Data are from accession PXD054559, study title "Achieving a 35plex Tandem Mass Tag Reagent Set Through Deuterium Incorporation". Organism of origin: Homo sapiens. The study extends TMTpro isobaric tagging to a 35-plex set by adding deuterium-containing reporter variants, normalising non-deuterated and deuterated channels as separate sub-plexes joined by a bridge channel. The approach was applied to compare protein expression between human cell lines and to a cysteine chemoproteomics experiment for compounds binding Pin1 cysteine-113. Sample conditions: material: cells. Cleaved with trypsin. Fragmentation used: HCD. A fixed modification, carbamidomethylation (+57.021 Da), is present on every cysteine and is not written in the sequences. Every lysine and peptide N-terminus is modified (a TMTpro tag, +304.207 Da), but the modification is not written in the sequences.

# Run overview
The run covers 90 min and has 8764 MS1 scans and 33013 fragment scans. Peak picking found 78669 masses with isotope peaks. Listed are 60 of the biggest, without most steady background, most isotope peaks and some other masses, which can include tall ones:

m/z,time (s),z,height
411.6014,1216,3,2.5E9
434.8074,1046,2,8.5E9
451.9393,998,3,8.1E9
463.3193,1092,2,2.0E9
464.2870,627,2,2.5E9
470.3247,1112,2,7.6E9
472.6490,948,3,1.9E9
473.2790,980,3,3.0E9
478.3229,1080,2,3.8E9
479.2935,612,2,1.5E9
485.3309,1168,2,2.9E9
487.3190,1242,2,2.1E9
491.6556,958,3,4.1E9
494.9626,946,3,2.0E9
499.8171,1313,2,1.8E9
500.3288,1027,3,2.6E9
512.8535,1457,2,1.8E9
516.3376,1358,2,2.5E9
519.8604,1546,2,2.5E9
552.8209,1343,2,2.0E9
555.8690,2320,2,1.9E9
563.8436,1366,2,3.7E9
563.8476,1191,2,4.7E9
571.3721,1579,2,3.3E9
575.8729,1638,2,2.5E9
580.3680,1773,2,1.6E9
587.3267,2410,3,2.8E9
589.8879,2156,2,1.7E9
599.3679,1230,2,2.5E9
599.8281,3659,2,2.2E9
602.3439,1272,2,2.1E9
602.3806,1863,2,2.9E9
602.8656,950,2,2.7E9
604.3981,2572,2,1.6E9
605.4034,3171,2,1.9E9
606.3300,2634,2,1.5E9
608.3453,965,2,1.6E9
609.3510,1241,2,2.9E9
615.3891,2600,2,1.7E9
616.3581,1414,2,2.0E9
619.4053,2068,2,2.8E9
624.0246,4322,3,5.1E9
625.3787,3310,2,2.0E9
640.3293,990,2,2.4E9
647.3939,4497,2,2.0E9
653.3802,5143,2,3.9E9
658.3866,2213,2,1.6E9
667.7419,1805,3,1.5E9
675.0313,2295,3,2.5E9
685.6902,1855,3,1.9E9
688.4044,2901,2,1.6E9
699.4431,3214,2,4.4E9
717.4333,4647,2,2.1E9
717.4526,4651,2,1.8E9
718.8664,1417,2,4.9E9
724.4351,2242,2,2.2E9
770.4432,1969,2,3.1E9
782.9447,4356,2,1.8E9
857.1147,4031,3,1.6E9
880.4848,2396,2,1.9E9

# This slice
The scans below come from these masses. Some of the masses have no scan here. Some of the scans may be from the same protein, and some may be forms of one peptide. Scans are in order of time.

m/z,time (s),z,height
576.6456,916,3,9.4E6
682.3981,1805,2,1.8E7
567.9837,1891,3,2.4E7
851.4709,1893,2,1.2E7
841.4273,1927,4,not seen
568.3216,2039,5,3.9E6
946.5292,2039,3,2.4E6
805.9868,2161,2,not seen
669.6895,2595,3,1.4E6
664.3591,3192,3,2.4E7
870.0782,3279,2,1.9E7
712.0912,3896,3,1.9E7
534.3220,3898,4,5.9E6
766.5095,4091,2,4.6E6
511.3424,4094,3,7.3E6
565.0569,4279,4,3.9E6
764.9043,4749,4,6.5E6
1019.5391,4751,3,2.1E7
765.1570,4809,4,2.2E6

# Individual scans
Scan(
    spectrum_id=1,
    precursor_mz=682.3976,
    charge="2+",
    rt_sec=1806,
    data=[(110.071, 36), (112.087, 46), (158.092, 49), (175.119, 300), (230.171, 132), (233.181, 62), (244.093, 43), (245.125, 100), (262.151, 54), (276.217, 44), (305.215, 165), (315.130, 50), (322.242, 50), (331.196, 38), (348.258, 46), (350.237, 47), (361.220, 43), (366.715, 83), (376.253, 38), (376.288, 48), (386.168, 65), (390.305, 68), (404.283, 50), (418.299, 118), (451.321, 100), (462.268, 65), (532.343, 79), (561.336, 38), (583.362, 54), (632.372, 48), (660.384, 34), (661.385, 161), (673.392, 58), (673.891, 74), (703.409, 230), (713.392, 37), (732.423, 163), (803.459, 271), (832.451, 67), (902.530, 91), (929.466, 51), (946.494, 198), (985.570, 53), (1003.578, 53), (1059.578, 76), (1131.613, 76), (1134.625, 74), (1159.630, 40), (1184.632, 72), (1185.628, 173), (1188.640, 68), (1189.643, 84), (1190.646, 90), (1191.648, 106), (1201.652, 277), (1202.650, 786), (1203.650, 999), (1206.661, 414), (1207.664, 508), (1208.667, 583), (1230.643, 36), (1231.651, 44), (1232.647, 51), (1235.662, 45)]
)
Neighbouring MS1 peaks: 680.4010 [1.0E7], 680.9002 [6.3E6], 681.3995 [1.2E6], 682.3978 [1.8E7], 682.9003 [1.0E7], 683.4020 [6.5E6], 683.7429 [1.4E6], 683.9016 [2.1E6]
Peak identities:
  175.12 y1
  262.15 y2
  361.22 y3
  462.27 y4
  561.34 y5
  632.37 y6
  703.41 y7
  832.45 y8
  946.49 y9
  418.30 b1
  532.34 b2
  661.39 b3
  732.42 b4
  803.46 b5
  902.53 b6
  1003.58 b7
  158.09 y1-NH3
  245.13 y2-NH3
  929.47 y9-NH3
  985.57 b7-H2O
  390.31 a1
  673.39 parent-H2O²⁺
  673.89 parent-NH3²⁺
  315.13 int NEA
  386.17 int NEAA
  112.09 imm(R-NH3)
  305.22 tag ion
Candidates, best first: {"LNEAAVTVSR": "99%"}
Source protein: Cyclin-D1-binding protein 1 (CCNDBP1, O95273)

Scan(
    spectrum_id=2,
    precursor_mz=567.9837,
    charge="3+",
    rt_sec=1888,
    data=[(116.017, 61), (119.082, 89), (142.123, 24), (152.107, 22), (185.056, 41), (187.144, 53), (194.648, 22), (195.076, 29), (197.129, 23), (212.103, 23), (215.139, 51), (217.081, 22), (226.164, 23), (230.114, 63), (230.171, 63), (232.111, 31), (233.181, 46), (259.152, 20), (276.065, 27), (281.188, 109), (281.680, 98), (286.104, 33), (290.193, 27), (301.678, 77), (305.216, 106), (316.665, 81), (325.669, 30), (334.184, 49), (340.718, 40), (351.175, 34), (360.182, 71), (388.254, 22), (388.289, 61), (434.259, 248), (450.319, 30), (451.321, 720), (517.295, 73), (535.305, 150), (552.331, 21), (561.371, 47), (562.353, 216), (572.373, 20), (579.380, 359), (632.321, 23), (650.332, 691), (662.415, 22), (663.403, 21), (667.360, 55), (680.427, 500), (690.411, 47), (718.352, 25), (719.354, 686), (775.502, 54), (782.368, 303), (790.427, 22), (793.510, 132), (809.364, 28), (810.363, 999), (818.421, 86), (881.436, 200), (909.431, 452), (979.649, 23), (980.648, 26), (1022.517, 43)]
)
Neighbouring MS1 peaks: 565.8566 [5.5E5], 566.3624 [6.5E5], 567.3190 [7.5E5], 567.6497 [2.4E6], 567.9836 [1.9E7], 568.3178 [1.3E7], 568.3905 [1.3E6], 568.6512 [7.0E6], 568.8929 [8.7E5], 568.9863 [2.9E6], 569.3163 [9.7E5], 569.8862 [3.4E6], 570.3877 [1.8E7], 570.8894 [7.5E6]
Peak identities:
  451.32 y1
  226.16 y1²⁺
  579.38 y2
  290.19 y2²⁺
  680.43 y3
  340.72 y3²⁺
  793.51 y4
  434.26 b1
  535.31 b2
  650.33 b3
  810.36 b4
  909.43 b5
  1022.52 b6
  561.37 y2-H2O
  562.35 y2-NH3
  281.68 y2-NH3²⁺
  662.42 y3-H2O
  663.40 y3-NH3
  775.50 y4-H2O
  388.25 y4-H2O²⁺
  517.30 b2-H2O
  632.32 b3-H2O
  782.37 a4
  881.44 a5
  187.14 int LT-CO
  197.13 int LT-H2O
  212.10 int TQ-H2O
  215.14 int LT
  217.08 int TD
  230.11 int TQ
  276.07 int DC
  305.22 tag ion
Candidates, best first: {"ETDCVLTQK": "99%"}
Source protein: Poly(A) polymerase alpha (PAPOLA, P51003)

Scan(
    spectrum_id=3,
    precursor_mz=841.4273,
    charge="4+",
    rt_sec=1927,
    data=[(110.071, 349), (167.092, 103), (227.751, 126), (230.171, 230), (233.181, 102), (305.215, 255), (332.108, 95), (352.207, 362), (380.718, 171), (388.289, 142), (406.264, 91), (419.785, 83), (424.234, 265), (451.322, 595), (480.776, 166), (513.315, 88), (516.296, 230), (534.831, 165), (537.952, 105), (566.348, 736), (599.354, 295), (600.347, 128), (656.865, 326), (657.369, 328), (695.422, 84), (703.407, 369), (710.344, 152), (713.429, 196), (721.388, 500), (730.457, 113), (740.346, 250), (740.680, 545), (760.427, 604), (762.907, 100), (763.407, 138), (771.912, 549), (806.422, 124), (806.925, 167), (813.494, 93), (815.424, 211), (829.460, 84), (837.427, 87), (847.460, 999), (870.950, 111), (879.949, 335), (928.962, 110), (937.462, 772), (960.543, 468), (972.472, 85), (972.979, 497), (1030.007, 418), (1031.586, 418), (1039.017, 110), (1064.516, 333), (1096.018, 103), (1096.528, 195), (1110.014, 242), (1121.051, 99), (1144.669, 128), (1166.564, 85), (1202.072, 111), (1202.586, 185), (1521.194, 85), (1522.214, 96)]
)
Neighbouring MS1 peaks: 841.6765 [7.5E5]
Peak identities:
  451.32 y1
  566.35 y2
  703.41 y3
  352.21 y3²⁺
  760.43 y4
  380.72 y4²⁺
  847.46 y5
  424.23 y5²⁺
  960.54 y6
  480.78 y6²⁺
  1031.59 y7
  516.30 y7²⁺
  1144.67 y8
  406.26 b1
  419.79 b2²⁺
  534.83 b4²⁺
  599.35 b5²⁺
  656.87 b6²⁺
  721.39 b7²⁺
  771.91 b8²⁺
  815.42 b9²⁺
  879.95 b10²⁺
  937.46 b11²⁺
  972.98 b12²⁺
  1030.01 b13²⁺
  1110.01 b14²⁺
  1166.56 b15²⁺
  1202.07 b16²⁺
  829.46 y5-H2O
  762.91 b8-H2O²⁺
  763.41 b8-NH3²⁺
  806.42 b9-H2O²⁺
  806.93 b9-NH3²⁺
  870.95 b10-H2O²⁺
  332.11 int SED
  110.07 imm(H)
  305.22 tag ion
  657.37 b6²⁺ iso1
Candidates, best first: {"TKTEEDETSEDANCLALSGHDK": "99%"}
Source protein: Poly(A) polymerase alpha (PAPOLA, P51003)

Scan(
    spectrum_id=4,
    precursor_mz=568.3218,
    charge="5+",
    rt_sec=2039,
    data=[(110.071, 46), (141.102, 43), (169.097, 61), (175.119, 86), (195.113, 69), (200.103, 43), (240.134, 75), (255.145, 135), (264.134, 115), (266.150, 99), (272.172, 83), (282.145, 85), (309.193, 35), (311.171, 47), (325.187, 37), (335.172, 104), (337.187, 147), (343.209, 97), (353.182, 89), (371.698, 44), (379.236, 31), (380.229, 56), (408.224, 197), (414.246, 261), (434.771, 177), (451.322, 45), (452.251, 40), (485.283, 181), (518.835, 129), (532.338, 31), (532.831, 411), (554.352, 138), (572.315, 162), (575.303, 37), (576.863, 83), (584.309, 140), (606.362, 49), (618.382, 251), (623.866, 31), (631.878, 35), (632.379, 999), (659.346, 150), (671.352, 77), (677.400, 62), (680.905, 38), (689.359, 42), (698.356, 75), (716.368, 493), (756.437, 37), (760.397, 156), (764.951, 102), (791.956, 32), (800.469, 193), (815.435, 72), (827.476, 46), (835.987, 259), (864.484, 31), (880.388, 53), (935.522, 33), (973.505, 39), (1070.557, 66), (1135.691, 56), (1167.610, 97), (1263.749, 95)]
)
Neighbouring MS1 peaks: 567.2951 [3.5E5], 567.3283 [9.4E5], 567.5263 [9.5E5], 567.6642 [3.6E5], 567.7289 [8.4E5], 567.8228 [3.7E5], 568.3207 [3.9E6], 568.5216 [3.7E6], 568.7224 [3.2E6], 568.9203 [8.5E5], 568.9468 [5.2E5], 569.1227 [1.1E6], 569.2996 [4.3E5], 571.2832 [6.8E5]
Peak identities:
  175.12 y1
  272.17 y2
  343.21 y3
  414.25 y4
  485.28 y5
  572.32 y6
  659.35 y7
  716.37 y8
  815.44 y9
  408.22 y9²⁺
  973.51 y11
  1070.56 y12
  1167.61 y13
  584.31 y13²⁺
  434.77 b6²⁺
  532.83 b8²⁺
  1135.69 b9
  1263.75 b10
  632.38 b10²⁺
  680.91 b11²⁺
  764.95 b13²⁺
  800.47 b14²⁺
  835.99 b15²⁺
  255.15 y2-NH3
  698.36 y8-H2O
  575.30 y13-H2O²⁺
  623.87 b10-NH3²⁺
  756.44 b13-NH3²⁺
  791.96 b14-NH3²⁺
  827.48 b15-NH3²⁺
  141.10 int AP-CO
  169.10 int AP
  195.11 int PP
  200.10 int AQ
  240.13 int PAA
  264.13 int PPS-H2O
  266.15 int PAP
  282.15 int PPS
  311.17 int PAAA
  337.19 int PPAA
  353.18 int APPS
  452.25 int PPSAV
Candidates, best first: {"AAPRPAPVAQPPAAAPPSAVGSSAAAPR": "99%"}
Source protein: Coiled-coil-helix-coiled-coil-helix domain-containing protein 2 (CHCHD2, Q9Y6H1) (or a close relative)

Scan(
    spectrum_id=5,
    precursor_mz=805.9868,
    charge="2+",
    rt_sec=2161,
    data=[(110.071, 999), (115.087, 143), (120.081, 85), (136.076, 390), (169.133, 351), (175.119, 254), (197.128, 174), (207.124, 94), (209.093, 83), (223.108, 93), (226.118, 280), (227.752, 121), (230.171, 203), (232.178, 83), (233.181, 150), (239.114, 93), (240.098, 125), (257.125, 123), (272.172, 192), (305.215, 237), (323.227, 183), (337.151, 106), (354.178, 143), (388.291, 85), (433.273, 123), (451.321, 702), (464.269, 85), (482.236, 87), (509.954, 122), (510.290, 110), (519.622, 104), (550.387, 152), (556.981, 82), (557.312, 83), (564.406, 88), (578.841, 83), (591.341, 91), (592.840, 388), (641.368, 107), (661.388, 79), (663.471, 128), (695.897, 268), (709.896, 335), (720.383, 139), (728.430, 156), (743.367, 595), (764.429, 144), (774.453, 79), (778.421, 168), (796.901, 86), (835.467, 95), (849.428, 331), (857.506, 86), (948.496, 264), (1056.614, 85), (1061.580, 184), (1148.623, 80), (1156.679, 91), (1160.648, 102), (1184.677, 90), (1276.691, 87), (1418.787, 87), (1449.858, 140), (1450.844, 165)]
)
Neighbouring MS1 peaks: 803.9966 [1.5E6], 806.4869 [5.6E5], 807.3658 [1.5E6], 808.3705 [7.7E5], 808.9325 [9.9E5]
Peak identities:
  451.32 y1
  550.39 y2
  663.47 y3
  433.27 b1
  591.34 b3
  720.38 b4
  849.43 b5
  948.50 b6
  1061.58 b7
  1160.65 b8
  305.22 tag ion
Candidates, best first: {"QSAEEVIVK": "99%"}
Source protein: Ubiquitin carboxyl-terminal hydrolase 19 (USP19, O94966)

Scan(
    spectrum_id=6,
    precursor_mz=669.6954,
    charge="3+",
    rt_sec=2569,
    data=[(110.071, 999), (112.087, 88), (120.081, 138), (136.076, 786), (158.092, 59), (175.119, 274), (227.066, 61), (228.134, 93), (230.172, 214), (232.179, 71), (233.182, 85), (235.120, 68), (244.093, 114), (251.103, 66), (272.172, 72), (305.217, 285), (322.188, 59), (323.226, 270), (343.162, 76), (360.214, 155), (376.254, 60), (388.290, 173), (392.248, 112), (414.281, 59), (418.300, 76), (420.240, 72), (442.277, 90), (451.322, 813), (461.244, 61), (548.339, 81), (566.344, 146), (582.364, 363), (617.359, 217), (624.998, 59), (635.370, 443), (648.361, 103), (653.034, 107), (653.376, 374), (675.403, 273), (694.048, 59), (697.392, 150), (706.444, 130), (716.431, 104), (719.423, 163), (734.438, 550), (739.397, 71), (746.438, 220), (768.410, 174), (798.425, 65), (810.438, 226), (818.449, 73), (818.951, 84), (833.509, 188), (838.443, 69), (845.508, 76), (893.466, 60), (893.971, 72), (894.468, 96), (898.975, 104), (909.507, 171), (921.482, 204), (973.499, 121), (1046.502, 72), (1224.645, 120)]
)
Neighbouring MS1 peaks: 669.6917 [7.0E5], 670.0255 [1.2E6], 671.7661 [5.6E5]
Peak identities:
  451.32 y1
  582.36 y2
  719.42 y3
  360.21 y3²⁺
  921.48 y5
  461.24 y5²⁺
  739.40 b4
  810.44 b5
  973.50 b6
  675.40 b4-CH4SO
  746.44 b5-CH4SO
  909.51 b6-CH4SO
  1224.65 b9-CH4SO
  648.36 parent-CH4SO³⁺
  110.07 imm(H)
  136.08 imm(Y)
  305.22 tag ion
Candidates, best first: {"M(ox)LSSAYISDHMK": "90%"}
Source protein: Myc-associated zinc finger protein (MAZ, P56270)

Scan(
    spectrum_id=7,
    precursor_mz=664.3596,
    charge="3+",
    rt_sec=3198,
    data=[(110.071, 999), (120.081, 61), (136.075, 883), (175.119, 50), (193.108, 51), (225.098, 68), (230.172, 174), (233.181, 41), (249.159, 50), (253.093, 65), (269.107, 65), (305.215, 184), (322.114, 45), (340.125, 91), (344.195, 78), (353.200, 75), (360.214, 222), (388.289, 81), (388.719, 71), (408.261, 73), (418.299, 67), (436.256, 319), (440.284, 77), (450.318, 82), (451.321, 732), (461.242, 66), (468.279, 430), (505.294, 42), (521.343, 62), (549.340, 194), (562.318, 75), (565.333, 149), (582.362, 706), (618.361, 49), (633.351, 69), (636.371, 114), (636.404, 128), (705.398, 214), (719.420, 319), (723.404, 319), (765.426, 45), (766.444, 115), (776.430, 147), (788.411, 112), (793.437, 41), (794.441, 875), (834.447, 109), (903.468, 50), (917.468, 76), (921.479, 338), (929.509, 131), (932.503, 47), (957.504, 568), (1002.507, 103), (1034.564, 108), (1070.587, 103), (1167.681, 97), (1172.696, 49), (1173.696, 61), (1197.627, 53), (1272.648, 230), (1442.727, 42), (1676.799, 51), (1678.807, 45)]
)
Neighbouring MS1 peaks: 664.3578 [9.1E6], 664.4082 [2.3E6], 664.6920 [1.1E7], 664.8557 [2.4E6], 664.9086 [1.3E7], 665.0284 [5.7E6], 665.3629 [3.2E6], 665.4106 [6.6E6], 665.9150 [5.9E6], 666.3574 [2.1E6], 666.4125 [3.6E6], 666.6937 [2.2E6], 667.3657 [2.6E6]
Compared with scan 6, this peptide measures about 16.01 Da lighter. Shared peaks include that scan's y1, y2, y3, y3²⁺, y5 and y5²⁺. Shifted by that mass: that scan's b4 to 723.40, b5 to 794.44, b6 to 957.50.
Peak identities:
  451.32 y1
  582.36 y2
  719.42 y3
  360.21 y3²⁺
  834.45 y4
  921.48 y5
  461.24 y5²⁺
  1034.56 y6
  1197.63 y7
  1442.73 y10
  436.26 b1
  549.34 b2
  636.37 b3
  723.40 b4
  794.44 b5
  957.50 b6
  1070.59 b7
  1272.65 b9
  565.33 y2-NH3
  903.47 y5-H2O
  618.36 b3-H2O
  705.40 b4-H2O
  776.43 b5-H2O
  408.26 a1
  521.34 a2
  766.44 a5
  929.51 a6
  225.10 int DH-CO
  253.09 int DH
  269.11 int HM
  322.11 int SDH-H2O
  340.13 int SDH
  110.07 imm(H)
  136.08 imm(Y)
  305.22 tag ion
Candidates, best first: {"MLSSAYISDHMK": "99%"}
Source protein: Myc-associated zinc finger protein (MAZ, P56270)

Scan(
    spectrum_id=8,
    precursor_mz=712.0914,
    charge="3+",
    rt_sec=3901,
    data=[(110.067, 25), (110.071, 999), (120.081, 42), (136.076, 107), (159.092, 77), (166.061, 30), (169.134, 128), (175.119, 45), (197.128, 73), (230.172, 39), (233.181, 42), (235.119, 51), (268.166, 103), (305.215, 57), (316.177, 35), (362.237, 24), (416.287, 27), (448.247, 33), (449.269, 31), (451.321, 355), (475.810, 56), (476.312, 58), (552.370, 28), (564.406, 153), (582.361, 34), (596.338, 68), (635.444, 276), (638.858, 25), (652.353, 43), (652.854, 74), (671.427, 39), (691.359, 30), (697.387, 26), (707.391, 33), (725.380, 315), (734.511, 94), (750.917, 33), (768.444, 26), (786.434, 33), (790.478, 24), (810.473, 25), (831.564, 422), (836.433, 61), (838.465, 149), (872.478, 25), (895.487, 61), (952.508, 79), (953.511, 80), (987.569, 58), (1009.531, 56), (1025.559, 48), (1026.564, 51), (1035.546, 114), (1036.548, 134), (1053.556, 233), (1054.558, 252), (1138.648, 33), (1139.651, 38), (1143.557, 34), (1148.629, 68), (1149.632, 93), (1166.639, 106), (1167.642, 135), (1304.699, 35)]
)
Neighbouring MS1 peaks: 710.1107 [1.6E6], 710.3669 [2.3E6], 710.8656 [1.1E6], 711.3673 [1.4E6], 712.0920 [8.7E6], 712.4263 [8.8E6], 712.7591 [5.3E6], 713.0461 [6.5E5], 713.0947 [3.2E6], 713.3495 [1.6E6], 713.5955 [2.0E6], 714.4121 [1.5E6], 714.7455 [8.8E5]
Peak identities:
  451.32 y1
  564.41 y2
  635.44 y3
  734.51 y4
  831.56 y5
  416.29 y5²⁺
  362.24 b1
  449.27 b2
  596.34 b3
  725.38 b4
  838.47 b5
  895.49 b6
  952.51 b7
  1053.56 b8
  1166.64 b9
  652.35 b10²⁺
  1035.55 b8-H2O
  1148.63 b9-H2O
  697.39 a4
  810.47 a5
  1025.56 a8
  1138.65 a9
  169.13 int PV-CO
  197.13 int PV
  235.12 int HP
  268.17 int PVA
  110.07 imm(H)
  120.08 imm(F)
  305.22 tag ion
  953.51 b7 iso1
  1026.56 a8 iso1
  1036.55 b8-H2O iso1
  1054.56 b8 iso1
  1139.65 a9 iso1
  1149.63 b9-H2O iso1
  1167.64 b9 iso1
Candidates, best first: {"GSFEIGGTIHPVAIK": "99%"}
Source protein: Glycerol-3-phosphate acyltransferase 3 (GPAT3, Q53EU6)

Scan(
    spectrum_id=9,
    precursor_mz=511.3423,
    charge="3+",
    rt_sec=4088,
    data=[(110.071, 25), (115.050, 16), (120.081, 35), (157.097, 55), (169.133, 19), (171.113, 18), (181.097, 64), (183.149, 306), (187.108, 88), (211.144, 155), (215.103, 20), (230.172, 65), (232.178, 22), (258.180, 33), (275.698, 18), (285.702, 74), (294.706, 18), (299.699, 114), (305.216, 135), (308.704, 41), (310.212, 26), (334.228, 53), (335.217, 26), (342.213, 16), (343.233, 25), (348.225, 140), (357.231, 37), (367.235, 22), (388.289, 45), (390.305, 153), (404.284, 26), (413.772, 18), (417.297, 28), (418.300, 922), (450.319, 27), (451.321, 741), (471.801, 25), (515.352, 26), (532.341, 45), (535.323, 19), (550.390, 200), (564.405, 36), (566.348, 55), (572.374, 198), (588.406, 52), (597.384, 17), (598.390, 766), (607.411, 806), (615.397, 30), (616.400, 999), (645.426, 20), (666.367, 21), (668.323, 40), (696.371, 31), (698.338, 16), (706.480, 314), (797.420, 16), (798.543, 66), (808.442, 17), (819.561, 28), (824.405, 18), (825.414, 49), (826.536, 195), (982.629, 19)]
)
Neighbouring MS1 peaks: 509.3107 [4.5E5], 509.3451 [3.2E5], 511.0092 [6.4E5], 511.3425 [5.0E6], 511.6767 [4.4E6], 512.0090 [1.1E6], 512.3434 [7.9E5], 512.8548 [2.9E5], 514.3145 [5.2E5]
Peak identities:
  451.32 y1
  550.39 y2
  275.70 y2²⁺
  607.41 y3
  706.48 y4
  819.56 y5
  418.30 b1
  515.35 b2
  616.40 b3
  826.54 b5
  982.63 b7
  598.39 b3-H2O
  390.31 a1
  588.41 a3
  798.54 a5
  157.10 int VG
  183.15 int PI-CO
  211.14 int PI
  310.21 int PIV
  367.24 int PIVG
  305.22 tag ion
Candidates, best first: {"IPTPIVGVK": "99%"}
Source protein: Poly(A) polymerase alpha (PAPOLA, P51003)

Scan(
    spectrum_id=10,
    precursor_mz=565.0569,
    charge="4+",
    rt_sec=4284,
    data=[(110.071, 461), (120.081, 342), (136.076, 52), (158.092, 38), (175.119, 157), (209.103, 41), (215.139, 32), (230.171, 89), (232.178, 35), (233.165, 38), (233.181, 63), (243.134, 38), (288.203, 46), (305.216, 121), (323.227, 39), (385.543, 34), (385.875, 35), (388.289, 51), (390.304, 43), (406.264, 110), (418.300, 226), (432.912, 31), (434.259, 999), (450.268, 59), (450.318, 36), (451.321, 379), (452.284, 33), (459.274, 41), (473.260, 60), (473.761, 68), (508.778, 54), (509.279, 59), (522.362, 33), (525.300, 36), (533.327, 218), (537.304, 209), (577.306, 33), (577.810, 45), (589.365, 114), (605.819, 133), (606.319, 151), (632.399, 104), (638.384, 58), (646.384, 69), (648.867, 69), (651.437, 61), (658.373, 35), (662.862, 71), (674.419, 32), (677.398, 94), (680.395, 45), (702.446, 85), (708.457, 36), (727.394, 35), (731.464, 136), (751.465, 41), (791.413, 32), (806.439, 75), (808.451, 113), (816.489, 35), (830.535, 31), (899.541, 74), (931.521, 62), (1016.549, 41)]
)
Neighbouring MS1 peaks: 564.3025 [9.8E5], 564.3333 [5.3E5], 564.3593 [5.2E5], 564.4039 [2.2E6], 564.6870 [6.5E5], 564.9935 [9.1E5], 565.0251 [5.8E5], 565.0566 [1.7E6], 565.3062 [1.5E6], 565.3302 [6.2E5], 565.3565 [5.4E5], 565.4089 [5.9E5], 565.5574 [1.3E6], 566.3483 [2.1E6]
Peak identities:
  175.12 y1
  288.20 y2
  677.40 y5
  806.44 y6
  418.30 b1
  533.33 b2
  680.40 b3
  808.45 b4
  473.26 b5²⁺
  1016.55 b6
  508.78 b6²⁺
  577.31 b7²⁺
  605.82 b8²⁺
  158.09 y1-NH3
  390.30 a1
  110.07 imm(H)
  120.08 imm(F)
  305.22 tag ion
  473.76 b5²⁺ iso1
  509.28 b6²⁺ iso1
  577.81 b7²⁺ iso1
  606.32 b8²⁺ iso1
Candidates, best first: {"IDFQHAHGLQELEFIR": "99%"}
Source protein: E3 SUMO-protein ligase ZNF451 (ZNF451, Q9Y4E5)

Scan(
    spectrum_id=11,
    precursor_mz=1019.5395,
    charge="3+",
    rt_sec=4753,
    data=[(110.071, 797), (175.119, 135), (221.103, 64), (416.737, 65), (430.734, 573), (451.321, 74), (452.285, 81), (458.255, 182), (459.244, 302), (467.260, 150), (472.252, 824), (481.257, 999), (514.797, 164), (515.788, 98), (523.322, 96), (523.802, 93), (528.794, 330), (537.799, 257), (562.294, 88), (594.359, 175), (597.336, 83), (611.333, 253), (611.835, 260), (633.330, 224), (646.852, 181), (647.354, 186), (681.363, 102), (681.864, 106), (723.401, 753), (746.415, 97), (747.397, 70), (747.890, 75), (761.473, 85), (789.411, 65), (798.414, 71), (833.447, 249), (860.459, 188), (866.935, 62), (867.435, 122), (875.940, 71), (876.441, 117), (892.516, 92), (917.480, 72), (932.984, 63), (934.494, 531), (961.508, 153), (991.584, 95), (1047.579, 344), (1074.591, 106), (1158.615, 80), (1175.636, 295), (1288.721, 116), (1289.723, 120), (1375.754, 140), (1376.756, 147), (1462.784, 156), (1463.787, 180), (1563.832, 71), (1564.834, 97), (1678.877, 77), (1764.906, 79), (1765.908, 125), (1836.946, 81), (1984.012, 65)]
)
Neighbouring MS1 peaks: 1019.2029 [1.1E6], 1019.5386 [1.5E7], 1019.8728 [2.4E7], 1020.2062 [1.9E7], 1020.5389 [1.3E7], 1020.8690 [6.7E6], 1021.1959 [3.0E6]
Peak identities:
  175.12 y1
  562.29 y5
  633.33 y6
  746.42 y7
  833.45 y8
  934.49 y9
  1047.58 y10
  1175.64 y11
  1288.72 y12
  1375.75 y13
  1462.78 y14
  1563.83 y15
  1764.91 y17
  452.29 b1
  523.32 b2
  594.36 b3
  723.40 b4
  860.46 b5
  430.73 b5²⁺
  961.51 b6
  481.26 b6²⁺
  1074.59 b7
  537.80 b7²⁺
  611.33 b8²⁺
  646.85 b9²⁺
  1158.62 y11-NH3
  472.25 b6-H2O²⁺
  528.79 b7-H2O²⁺
  681.36 b10-H2O²⁺
  875.94 b14-H2O²⁺
  110.07 imm(H)
  611.84 b8²⁺ iso1
  647.35 b9²⁺ iso1
  681.86 b10-H2O²⁺ iso1
  876.44 b14-H2O²⁺ iso1
  1289.72 y12 iso1
  1376.76 y13 iso1
  1463.79 y14 iso1
  1564.83 y15 iso1
  1765.91 y17 iso1
Candidates, best first: {"FAAEHTIFASNTSSLQITSIANATTR": "99%"}
Source protein: Hydroxyacyl-coenzyme A dehydrogenase, mitochondrial (HADH, Q16836)

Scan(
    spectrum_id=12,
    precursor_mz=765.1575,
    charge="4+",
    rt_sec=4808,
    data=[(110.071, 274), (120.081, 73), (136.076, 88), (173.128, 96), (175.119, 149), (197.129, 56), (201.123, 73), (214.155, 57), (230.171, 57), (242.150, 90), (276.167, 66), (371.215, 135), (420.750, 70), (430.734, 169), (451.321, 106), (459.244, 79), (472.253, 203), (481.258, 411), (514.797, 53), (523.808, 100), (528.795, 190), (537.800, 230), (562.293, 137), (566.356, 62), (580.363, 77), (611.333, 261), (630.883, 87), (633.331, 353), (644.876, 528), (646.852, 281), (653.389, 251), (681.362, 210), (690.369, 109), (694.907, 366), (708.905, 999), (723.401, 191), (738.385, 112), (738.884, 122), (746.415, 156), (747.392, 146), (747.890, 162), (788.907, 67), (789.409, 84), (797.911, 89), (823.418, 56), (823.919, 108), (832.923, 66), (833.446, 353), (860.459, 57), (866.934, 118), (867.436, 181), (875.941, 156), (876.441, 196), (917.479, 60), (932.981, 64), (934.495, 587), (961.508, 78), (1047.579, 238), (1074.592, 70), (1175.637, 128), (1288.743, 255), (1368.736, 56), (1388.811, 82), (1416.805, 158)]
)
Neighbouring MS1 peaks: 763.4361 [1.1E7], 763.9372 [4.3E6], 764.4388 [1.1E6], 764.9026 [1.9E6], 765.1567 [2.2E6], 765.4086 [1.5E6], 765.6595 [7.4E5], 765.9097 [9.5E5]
Peak identities:
  175.12 y1
  276.17 y2
  562.29 y5
  633.33 y6
  746.42 y7
  833.45 y8
  934.50 y9
  1047.58 y10
  1175.64 y11
  723.40 b4
  860.46 b5
  430.73 b5²⁺
  961.51 b6
  481.26 b6²⁺
  1074.59 b7
  537.80 b7²⁺
  611.33 b8²⁺
  646.85 b9²⁺
  690.37 b10²⁺
  747.39 b11²⁺
  797.91 b12²⁺
  472.25 b6-H2O²⁺
  528.80 b7-H2O²⁺
  681.36 b10-H2O²⁺
  738.39 b11-H2O²⁺
  788.91 b12-H2O²⁺
  832.92 b13-NH3²⁺
  875.94 b14-H2O²⁺
  876.44 b14-NH3²⁺
  932.98 b15-NH3²⁺
  173.13 int SL-CO
  201.12 int SL
  214.16 int LQ-CO
  242.15 int LQ
  110.07 imm(H)
  120.08 imm(F)
  738.88 b11-H2O²⁺ iso1
  747.89 b11²⁺ iso1
  789.41 b12-H2O²⁺ iso1
Candidates, best first: {"FAAEHTIFASNTSSLQITSIANATTR via the M+1 peak": "99%"}
Source protein: Hydroxyacyl-coenzyme A dehydrogenase, mitochondrial (HADH, Q16836)

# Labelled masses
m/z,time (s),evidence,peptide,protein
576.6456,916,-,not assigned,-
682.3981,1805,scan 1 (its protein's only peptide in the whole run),LNEAAVTVSR,CCNDBP1 (rests on one peptide)
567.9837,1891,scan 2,ETDCVLTQK,PAPOLA
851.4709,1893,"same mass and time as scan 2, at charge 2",ETDCVLTQK,PAPOLA
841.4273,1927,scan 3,TKTEEDETSEDANCLALSGHDK,PAPOLA
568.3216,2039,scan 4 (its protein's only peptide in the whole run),AAPRPAPVAQPPAAAPPSAVGSSAAAPR,CHCHD2 (or a close relative) (rests on one peptide)
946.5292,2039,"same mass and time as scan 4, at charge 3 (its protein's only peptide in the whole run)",AAPRPAPVAQPPAAAPPSAVGSSAAAPR,CHCHD2 (or a close relative) (rests on one peptide)
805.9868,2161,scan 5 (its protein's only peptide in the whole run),QSAEEVIVK,USP19 (rests on one peptide)
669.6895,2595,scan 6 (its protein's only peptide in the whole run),M(ox)LSSAYISDHMK,MAZ (rests on one peptide)
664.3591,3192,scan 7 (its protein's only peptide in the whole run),MLSSAYISDHMK,MAZ (rests on one peptide)
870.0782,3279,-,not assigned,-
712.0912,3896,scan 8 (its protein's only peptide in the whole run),GSFEIGGTIHPVAIK,GPAT3 (rests on one peptide)
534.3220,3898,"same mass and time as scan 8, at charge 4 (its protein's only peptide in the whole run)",GSFEIGGTIHPVAIK,GPAT3 (rests on one peptide)
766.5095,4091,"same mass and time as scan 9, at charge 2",IPTPIVGVK,PAPOLA
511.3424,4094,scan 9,IPTPIVGVK,PAPOLA
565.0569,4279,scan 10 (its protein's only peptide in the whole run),IDFQHAHGLQELEFIR,ZNF451 (rests on one peptide)
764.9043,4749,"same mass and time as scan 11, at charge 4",FAAEHTIFASNTSSLQITSIANATTR,HADH
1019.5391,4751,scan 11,FAAEHTIFASNTSSLQITSIANATTR,HADH
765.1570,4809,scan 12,FAAEHTIFASNTSSLQITSIANATTR via the M+1 peak,HADH

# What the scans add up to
- Scans 2, 3 and 9: 3 peptides of Poly(A) polymerase alpha (PAPOLA, P51003). These scans cover residues 33-41, 642-650 and 664-685 of its 745 residues.